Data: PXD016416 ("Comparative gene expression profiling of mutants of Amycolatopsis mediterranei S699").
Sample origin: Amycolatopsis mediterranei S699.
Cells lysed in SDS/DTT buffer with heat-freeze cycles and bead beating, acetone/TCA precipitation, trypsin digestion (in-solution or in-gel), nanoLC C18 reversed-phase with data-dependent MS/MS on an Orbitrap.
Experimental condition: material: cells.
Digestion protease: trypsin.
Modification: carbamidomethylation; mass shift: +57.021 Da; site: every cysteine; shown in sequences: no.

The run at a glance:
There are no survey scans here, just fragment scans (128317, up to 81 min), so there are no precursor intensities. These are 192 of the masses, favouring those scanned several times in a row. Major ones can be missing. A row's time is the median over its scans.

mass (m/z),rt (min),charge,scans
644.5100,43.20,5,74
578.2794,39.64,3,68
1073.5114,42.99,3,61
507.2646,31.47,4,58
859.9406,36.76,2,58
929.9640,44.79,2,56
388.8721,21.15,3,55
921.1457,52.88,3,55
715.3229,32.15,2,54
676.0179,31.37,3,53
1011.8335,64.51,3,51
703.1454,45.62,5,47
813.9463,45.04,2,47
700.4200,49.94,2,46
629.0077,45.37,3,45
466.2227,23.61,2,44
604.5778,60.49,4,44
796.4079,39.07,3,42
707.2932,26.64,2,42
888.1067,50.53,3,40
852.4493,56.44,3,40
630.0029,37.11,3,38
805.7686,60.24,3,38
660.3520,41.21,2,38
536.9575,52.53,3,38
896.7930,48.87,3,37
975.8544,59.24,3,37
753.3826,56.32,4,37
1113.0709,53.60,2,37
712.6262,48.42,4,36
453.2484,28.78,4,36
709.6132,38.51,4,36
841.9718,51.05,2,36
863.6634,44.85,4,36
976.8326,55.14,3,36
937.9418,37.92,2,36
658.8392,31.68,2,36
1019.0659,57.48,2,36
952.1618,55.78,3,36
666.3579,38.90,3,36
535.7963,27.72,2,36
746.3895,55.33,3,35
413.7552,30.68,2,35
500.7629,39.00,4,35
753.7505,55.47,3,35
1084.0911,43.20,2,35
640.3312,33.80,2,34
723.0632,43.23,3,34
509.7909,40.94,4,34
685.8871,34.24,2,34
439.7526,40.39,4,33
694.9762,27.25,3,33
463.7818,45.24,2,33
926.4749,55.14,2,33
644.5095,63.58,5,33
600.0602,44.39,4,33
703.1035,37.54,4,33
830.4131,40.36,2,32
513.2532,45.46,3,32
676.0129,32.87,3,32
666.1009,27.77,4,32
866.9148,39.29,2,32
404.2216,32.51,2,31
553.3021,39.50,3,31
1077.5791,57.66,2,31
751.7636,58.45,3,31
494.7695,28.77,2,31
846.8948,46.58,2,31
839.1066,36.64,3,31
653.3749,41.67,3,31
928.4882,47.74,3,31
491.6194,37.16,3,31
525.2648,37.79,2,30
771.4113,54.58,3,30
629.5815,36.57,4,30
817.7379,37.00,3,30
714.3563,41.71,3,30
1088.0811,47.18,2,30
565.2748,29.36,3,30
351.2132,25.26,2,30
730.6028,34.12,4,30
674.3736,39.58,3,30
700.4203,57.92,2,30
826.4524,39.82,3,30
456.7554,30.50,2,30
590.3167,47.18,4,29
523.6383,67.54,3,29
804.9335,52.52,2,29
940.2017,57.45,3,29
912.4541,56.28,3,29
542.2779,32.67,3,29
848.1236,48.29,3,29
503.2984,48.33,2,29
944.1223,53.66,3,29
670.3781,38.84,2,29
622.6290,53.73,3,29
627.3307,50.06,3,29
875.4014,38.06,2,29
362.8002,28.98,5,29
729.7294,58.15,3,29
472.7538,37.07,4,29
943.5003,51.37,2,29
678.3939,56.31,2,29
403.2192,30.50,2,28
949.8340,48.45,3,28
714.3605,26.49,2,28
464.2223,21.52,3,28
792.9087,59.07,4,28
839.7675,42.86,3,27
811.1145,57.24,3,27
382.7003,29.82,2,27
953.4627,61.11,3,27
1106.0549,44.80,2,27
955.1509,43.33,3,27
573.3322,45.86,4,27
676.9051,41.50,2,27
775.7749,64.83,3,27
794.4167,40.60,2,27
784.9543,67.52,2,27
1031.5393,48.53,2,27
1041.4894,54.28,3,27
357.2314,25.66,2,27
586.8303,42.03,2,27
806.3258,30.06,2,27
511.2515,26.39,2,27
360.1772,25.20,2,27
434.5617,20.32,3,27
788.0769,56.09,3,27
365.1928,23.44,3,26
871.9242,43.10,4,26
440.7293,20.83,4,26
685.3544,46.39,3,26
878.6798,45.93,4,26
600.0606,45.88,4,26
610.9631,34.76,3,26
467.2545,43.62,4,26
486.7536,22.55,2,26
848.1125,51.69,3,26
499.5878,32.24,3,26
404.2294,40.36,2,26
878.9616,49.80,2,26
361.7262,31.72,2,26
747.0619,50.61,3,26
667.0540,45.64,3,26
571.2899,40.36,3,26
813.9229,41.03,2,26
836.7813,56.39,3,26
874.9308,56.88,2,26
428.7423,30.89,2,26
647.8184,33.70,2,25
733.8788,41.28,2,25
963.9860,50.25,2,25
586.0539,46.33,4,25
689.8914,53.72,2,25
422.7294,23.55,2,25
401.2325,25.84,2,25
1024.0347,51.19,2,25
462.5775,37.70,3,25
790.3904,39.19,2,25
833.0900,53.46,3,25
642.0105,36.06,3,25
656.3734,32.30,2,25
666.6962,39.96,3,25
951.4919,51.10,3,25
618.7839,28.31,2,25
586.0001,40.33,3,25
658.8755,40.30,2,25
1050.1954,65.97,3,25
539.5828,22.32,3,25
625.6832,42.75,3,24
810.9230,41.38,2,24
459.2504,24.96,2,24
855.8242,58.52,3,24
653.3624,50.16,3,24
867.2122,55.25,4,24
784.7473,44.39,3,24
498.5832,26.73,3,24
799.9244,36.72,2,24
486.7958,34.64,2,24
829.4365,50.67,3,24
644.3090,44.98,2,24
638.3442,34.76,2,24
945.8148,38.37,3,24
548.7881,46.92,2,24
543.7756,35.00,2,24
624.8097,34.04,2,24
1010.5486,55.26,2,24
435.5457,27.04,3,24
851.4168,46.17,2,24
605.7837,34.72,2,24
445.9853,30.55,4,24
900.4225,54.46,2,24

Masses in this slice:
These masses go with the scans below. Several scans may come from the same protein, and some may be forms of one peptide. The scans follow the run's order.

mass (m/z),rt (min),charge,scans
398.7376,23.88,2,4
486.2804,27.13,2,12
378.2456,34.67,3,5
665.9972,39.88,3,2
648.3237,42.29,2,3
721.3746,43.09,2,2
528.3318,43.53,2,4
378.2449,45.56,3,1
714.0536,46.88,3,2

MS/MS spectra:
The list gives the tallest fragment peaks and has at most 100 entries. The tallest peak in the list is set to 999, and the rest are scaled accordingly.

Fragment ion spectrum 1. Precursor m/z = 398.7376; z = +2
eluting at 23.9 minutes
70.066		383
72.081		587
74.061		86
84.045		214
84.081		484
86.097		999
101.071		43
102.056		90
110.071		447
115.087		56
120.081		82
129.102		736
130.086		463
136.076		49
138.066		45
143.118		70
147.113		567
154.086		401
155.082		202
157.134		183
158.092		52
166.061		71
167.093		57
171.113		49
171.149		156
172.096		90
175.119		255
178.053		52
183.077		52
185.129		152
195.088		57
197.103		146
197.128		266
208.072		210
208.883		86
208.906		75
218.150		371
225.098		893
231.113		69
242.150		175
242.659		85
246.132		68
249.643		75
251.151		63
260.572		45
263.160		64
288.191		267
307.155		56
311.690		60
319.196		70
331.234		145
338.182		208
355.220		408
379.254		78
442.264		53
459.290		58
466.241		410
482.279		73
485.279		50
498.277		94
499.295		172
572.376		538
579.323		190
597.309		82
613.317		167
Proposed sequence: SHLQLAK [very high, 99%]
From: Glutamate dehydrogenase (RAM_35035, A0A9R0UC81)
What each peak is: 147.113 y1, 218.150 y2, 331.234 y3, 459.290 y4, 572.376 y5, 355.220 y6++, 225.098 b2, 338.182 b3, 466.241 b4, 579.323 b5, 129.102 y1-H2O, 130.086 y1-NH3, 442.264 y4-NH3, 197.103 a2, 157.134 int(LA-CO), 185.129 int(LA), 242.150 int(LQ), 251.151 int(HL), 84.045 imm. Q-NH3, 84.081 imm. K-NH3, 86.097 imm. L/I, 101.071 imm. Q, 110.071 imm. H

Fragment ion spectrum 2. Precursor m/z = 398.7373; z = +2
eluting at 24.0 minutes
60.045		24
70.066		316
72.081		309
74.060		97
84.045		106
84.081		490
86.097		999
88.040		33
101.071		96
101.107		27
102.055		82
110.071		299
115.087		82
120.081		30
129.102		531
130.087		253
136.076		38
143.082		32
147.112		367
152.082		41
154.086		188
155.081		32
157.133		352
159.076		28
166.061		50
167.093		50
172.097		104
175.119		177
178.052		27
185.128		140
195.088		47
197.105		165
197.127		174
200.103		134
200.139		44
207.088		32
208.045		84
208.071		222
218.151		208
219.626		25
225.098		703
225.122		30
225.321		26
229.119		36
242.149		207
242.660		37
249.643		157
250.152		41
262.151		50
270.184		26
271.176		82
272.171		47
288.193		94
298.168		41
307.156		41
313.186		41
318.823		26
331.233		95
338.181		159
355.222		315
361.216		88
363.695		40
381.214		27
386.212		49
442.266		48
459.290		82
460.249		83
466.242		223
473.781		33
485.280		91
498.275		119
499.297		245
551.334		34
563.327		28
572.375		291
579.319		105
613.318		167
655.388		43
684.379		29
The same precursor as scan 1 and at about the same time. The peaks in common include that scan's b4, b5, y1, y2, y3, y4, y5 and y6++.
Proposed sequence: SHLQLAK [very high, 99%]
From: Glutamate dehydrogenase (RAM_35035, A0A9R0UC81)
What each peak is: 147.112 y1, 218.151 y2, 331.233 y3, 459.290 y4, 572.375 y5, 355.222 y6++, 225.098 b2, 338.181 b3, 466.242 b4, 579.319 b5, 129.102 y1-H2O, 130.087 y1-NH3, 200.139 y2-H2O, 442.266 y4-NH3, 207.088 b2-H2O, 60.045 a1, 197.105 a2, 157.133 int(LA-CO), 185.128 int(LA), 242.149 int(LQ), 313.186 int(QLA), 84.045 imm. Q-NH3, 84.081 imm. K-NH3, 86.097 imm. L/I, 101.071 imm. Q, 101.107 imm. K, 110.071 imm. H

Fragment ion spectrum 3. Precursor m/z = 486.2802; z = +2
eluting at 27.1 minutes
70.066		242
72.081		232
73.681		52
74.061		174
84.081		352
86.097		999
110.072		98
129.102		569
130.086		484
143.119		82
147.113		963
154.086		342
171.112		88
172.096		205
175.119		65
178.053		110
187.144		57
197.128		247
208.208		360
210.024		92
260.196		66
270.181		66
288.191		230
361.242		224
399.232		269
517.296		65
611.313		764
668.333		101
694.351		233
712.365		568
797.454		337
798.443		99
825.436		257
Proposed sequence: RLEPDTLK [very high, 98%]
From: Glutamate dehydrogenase (RAM_35035, A0A9R0UC81)
What each peak is: 147.113 y1, 260.196 y2, 361.242 y3, 399.232 b3, 611.313 b5, 712.365 b6, 825.436 b7, 129.102 y1-H2O, 130.086 y1-NH3, 797.454 y7-H2O, 694.351 b6-H2O, 70.066 imm. P, 74.061 imm. T, 84.081 imm. K-NH3, 86.097 imm. L/I

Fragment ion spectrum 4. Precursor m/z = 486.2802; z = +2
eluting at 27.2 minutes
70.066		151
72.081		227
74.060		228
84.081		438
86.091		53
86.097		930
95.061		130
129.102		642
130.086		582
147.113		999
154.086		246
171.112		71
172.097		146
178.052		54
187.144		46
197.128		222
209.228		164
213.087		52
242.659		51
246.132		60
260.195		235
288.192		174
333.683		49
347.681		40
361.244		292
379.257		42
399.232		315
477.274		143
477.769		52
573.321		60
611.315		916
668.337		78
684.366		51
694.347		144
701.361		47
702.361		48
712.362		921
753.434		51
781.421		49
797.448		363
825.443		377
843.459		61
Same precursor as scan 3 and at about the same time. Shared peaks include scan 3's b3, b5, b6, b7, y1, y2 and y3.
Proposed sequence: RLEPDTLK [very high, 99%]
From: Glutamate dehydrogenase (RAM_35035, A0A9R0UC81)
What each peak is: 147.113 y1, 260.195 y2, 361.244 y3, 573.321 y5, 702.361 y6, 399.232 b3, 611.315 b5, 712.362 b6, 825.443 b7, 129.102 y1-H2O, 130.086 y1-NH3, 684.366 y6-H2O, 797.448 y7-H2O, 694.347 b6-H2O, 347.681 b6-H2O++, 477.274 p-H2O++, 477.769 p-NH3++, 213.087 int(PD), 70.066 imm. P, 74.060 imm. T, 84.081 imm. K-NH3, 86.097 imm. L/I

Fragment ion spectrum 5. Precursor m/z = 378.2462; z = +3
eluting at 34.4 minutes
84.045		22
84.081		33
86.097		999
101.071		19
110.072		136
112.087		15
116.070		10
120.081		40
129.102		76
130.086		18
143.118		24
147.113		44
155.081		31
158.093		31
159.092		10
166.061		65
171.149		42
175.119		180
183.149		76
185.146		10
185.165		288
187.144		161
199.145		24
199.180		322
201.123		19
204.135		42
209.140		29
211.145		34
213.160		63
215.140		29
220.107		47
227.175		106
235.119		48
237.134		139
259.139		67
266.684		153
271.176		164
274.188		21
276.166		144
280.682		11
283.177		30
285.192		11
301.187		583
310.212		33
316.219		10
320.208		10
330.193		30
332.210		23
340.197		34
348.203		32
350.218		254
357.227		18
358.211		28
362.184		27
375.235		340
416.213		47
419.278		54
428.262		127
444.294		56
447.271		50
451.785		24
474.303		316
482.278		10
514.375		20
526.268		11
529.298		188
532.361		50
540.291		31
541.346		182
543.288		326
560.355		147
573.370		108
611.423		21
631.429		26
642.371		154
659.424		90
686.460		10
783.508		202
Proposed sequence: IVHPIVVVTR [very high, 99%]
From: Glutamate dehydrogenase (RAM_35035, A0A9R0UC81)
What each peak is: 175.119 y1, 276.166 y2, 375.235 y3, 474.303 y4, 573.370 y5, 686.460 y6, 783.508 y7, 213.160 b2, 350.218 b3, 447.271 b4, 560.355 b5, 280.682 b5++, 659.424 b6, 158.093 y1-NH3, 259.139 y2-NH3, 357.227 y3-H2O, 358.211 y3-NH3, 451.785 y8-H2O++, 332.210 b3-H2O, 185.165 a2, 419.278 a4, 532.361 a5, 631.429 a6, 171.149 int(VV-CO), 183.149 int(PI-CO), 199.145 int(VV), 201.123 int(VT), 209.140 int(VH-CO), 211.145 int(PI), 235.119 int(HP), 237.134 int(VH), 310.212 int(PIV), 348.203 int(HPI), 86.097 imm. L/I, 110.072 imm. H, 112.087 imm. R-NH3

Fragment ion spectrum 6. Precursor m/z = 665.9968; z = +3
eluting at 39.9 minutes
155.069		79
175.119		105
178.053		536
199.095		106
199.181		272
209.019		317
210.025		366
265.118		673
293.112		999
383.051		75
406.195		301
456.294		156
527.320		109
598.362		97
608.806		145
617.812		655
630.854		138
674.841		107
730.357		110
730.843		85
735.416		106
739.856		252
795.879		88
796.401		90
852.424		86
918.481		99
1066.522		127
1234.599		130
Proposed sequence: YELIENPASDEHAAPALR [very high, 99%]
From: Glutamate dehydrogenase (RAM_35035, A0A9R0UC81)
What each peak is: 175.119 y1, 456.294 y4, 527.320 y5, 598.362 y6, 735.416 y7, 1066.522 y10, 1234.599 y12, 617.812 y12++, 674.841 y13++, 852.424 y16++, 293.112 b2, 406.195 b3, 608.806 y12-H2O++, 730.357 y14-H2O++, 730.843 y14-NH3++, 265.118 a2

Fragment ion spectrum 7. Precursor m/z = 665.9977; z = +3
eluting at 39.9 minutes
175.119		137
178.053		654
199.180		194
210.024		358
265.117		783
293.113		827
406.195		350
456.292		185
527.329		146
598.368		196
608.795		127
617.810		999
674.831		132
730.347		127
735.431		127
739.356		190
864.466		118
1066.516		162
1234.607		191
Same precursor as scan 6 and at about the same time. Shared peaks include scan 6's y4, y5, y6, y7, y10, y12, y12++ and y13++.
Proposed sequence: YELIENPASDEHAAPALR [very high, 99%]
From: Glutamate dehydrogenase (RAM_35035, A0A9R0UC81)
What each peak is: 175.119 y1, 456.292 y4, 527.329 y5, 598.368 y6, 735.431 y7, 864.466 y8, 1066.516 y10, 1234.607 y12, 617.810 y12++, 674.831 y13++, 739.356 y14++, 293.113 b2, 406.195 b3, 608.795 y12-H2O++, 730.347 y14-H2O++, 265.117 a2

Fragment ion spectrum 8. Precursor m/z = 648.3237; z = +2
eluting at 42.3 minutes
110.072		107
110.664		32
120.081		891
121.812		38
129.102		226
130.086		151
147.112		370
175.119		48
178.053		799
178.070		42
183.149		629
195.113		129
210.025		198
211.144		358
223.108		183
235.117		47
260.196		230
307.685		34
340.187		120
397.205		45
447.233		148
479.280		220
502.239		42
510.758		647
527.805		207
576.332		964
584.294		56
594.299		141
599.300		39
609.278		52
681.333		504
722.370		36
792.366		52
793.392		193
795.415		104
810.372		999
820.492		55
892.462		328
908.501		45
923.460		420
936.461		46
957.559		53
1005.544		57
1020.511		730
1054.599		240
Proposed sequence: AGFPIESFSGQR [very high, 99%]
From: Glutamate dehydrogenase (RAM_35035, A0A9R0UC81)
What each peak is: 175.119 y1, 447.233 y4, 594.299 y5, 681.333 y6, 810.372 y7, 923.460 y8, 1020.511 y9, 510.758 y9++, 584.294 y10++, 936.461 b9, 792.366 y7-H2O, 502.239 y9-NH3++, 183.149 int(PI-CO), 211.144 int(PI), 340.187 int(PIE), 120.081 imm. F

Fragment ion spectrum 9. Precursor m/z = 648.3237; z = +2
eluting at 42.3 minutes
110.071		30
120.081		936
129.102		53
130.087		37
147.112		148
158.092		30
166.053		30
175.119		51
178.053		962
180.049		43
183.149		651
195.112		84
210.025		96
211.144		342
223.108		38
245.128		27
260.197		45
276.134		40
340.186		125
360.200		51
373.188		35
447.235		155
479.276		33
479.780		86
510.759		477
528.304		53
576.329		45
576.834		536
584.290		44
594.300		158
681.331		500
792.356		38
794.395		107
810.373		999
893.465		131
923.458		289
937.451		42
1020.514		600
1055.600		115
Same precursor as scan 8 and at about the same time. Recurring here: that scan's y4, y5, y6, y7, y8, y9, y9++ and y10++.
Proposed sequence: AGFPIESFSGQR [very high, 99%]
From: Glutamate dehydrogenase (RAM_35035, A0A9R0UC81)
What each peak is: 175.119 y1, 360.200 y3, 447.235 y4, 594.300 y5, 681.331 y6, 810.373 y7, 923.458 y8, 1020.514 y9, 510.759 y9++, 584.290 y10++, 276.134 b3, 373.188 b4, 158.092 y1-NH3, 792.356 y7-H2O, 183.149 int(PI-CO), 211.144 int(PI), 245.128 int(FP), 340.186 int(PIE), 120.081 imm. F

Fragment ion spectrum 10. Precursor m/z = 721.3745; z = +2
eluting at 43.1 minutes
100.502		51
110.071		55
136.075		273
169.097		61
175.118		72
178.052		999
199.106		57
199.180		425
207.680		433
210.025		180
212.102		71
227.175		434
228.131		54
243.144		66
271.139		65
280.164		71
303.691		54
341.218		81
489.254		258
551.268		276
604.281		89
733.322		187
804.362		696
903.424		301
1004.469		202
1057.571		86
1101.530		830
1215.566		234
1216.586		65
Proposed sequence: LLNPTVAEDGWAR [very high, 99%]
From: Glutamate dehydrogenase (RAM_35035, A0A9R0UC81)
What each peak is: 175.118 y1, 489.254 y4, 604.281 y5, 733.322 y6, 804.362 y7, 903.424 y8, 1004.469 y9, 1101.530 y10, 551.268 y10++, 1215.566 y11, 227.175 b2, 341.218 b3, 199.180 a2, 199.106 int(PT), 212.102 int(NP)

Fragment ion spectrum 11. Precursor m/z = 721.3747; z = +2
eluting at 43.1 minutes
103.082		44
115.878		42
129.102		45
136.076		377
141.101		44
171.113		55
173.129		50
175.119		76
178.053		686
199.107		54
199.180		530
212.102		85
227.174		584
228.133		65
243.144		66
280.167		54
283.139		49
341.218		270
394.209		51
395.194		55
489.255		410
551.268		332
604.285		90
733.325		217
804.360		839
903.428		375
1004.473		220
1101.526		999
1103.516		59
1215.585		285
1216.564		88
Same precursor as scan 10 and at about the same time. Recurring here: scan 10's y5, y6, y7, y8, y9, y10, y10++ and y11.
Proposed sequence: LLNPTVAEDGWAR [very high, 99%]
From: Glutamate dehydrogenase (RAM_35035, A0A9R0UC81)
What each peak is: 175.119 y1, 489.255 y4, 604.285 y5, 733.325 y6, 804.360 y7, 903.428 y8, 1004.473 y9, 1101.526 y10, 551.268 y10++, 1215.585 y11, 227.174 b2, 341.218 b3, 199.180 a2, 171.113 int(VA), 199.107 int(PT), 212.102 int(NP), 228.133 int(LN)

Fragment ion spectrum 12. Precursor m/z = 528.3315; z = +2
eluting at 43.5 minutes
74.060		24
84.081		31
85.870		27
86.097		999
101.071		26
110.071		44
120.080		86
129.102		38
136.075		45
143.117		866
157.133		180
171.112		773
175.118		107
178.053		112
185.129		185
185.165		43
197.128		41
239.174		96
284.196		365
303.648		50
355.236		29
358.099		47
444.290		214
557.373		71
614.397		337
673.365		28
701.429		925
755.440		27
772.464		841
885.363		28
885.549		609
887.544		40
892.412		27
Proposed sequence: AVLASGLGVLR [very high, 99%]
From: Glutamate dehydrogenase (RAM_35035, A0A9R0UC81)
What each peak is: 175.118 y1, 444.290 y4, 557.373 y5, 614.397 y6, 701.429 y7, 772.464 y8, 885.549 y9, 171.112 b2, 284.196 b3, 355.236 b4, 755.440 y8-NH3, 143.117 a2, 157.133 int(LA-CO), 185.129 int(LA), 86.097 imm. L/I

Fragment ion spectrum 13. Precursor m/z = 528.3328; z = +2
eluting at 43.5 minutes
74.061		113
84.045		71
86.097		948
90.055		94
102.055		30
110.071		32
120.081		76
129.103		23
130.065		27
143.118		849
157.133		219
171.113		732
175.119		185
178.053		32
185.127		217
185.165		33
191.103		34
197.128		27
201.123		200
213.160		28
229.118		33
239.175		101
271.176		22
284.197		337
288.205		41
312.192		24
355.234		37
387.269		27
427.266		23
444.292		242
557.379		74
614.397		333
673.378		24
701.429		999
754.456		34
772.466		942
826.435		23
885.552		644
Same precursor as scan 12 and at about the same time. Shared peaks include that scan's b4, y1, y4, y5, y6, y7, y8 and y9.
Proposed sequence: AVLASGLGVLR [very high, 99%]
From: Glutamate dehydrogenase (RAM_35035, A0A9R0UC81)
What each peak is: 175.119 y1, 288.205 y2, 387.269 y3, 444.292 y4, 557.379 y5, 614.397 y6, 701.429 y7, 772.466 y8, 885.552 y9, 171.113 b2, 284.197 b3, 355.234 b4, 271.176 y2-NH3, 427.266 y4-NH3, 754.456 y8-H2O, 143.118 a2, 157.133 int(LA-CO), 185.127 int(LA), 185.165 int(VL-CO), 213.160 int(VL), 86.097 imm. L/I

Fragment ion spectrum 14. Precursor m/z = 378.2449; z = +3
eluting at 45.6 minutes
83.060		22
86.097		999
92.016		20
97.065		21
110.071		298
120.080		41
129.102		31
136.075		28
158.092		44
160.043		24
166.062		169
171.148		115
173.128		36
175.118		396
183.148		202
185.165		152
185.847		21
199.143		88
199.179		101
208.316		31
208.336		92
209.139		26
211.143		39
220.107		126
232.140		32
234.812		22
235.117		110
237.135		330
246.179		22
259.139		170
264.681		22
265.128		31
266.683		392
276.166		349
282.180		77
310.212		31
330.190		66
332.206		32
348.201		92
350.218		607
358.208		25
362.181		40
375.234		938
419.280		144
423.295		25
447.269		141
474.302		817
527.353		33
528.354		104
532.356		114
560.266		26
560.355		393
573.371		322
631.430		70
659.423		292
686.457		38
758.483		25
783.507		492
The same precursor as scan 5, but 11 min later. Recurring here: that scan's b6, y1, y2, y3, y4, y5, y6 and y7.
Proposed sequence: IVHPIVVVTR [very high, 99%]
From: Glutamate dehydrogenase (RAM_35035, A0A9R0UC81)
What each peak is: 175.118 y1, 276.166 y2, 375.234 y3, 474.302 y4, 573.371 y5, 686.457 y6, 783.507 y7, 350.218 b3, 447.269 b4, 560.355 b5, 659.423 b6, 758.483 b7, 158.092 y1-NH3, 259.139 y2-NH3, 358.208 y3-NH3, 332.206 b3-H2O, 185.165 a2, 532.356 a5, 631.430 a6, 171.148 int(VV-CO), 183.148 int(PI-CO), 199.143 int(VV), 209.139 int(VH-CO), 211.143 int(PI), 235.117 int(HP), 237.135 int(VH), 310.212 int(PIV), 348.201 int(HPI), 86.097 imm. L/I, 110.071 imm. H

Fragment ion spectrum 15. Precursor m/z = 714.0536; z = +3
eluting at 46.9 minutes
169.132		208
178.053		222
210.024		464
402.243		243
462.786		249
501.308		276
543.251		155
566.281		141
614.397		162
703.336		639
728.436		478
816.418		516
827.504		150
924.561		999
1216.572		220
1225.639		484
Proposed sequence: HLPPEEIVGDEPVNLVGAVR [high, 90%]
From: Glutamate dehydrogenase (RAM_35035, A0A9R0UC81)
What each peak is: 402.243 y4, 501.308 y5, 614.397 y6, 728.436 y7, 827.504 y8, 924.561 y9, 462.786 y9++, 1225.639 y12, 703.336 b6, 816.418 b7, 1216.572 b11, 566.281 int(PPEEI)

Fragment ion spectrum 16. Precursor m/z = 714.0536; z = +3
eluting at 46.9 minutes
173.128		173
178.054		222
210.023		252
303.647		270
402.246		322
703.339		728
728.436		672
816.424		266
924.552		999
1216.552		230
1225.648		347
Same precursor as scan 15 and at about the same time. Recurring here: that scan's b6, b7, y4, y7, y9 and y12.
Proposed sequence: HLPPEEIVGDEPVNLVGAVR [high, 90%]
From: Glutamate dehydrogenase (RAM_35035, A0A9R0UC81)
What each peak is: 402.246 y4, 728.436 y7, 924.552 y9, 1225.648 y12, 703.339 b6, 816.424 b7

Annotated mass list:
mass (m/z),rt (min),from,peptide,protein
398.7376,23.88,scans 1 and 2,SHLQLAK,Glutamate dehydrogenase (A0A9R0UC81)
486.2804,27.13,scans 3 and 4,RLEPDTLK,Glutamate dehydrogenase (A0A9R0UC81)
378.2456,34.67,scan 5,IVHPIVVVTR,Glutamate dehydrogenase (A0A9R0UC81)
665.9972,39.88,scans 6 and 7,YELIENPASDEHAAPALR,Glutamate dehydrogenase (A0A9R0UC81)
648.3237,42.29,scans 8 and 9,AGFPIESFSGQR,Glutamate dehydrogenase (A0A9R0UC81)
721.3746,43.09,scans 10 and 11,LLNPTVAEDGWAR,Glutamate dehydrogenase (A0A9R0UC81)
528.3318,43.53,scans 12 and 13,AVLASGLGVLR,Glutamate dehydrogenase (A0A9R0UC81)
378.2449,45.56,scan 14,IVHPIVVVTR,Glutamate dehydrogenase (A0A9R0UC81)
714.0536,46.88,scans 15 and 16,HLPPEEIVGDEPVNLVGAVR,Glutamate dehydrogenase (A0A9R0UC81)

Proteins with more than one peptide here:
- Scans 1, 2, 3, 4, 5, 6, 7, 8, 9, 10, 11, 12, 13, 14, 15 and 16: 8 peptides of Glutamate dehydrogenase (RAM_35035, A0A9R0UC81). These scans cover residues 56-82, 93-105, 138-147, 258-286, 378-389 and 496-503 of its 1668 residues.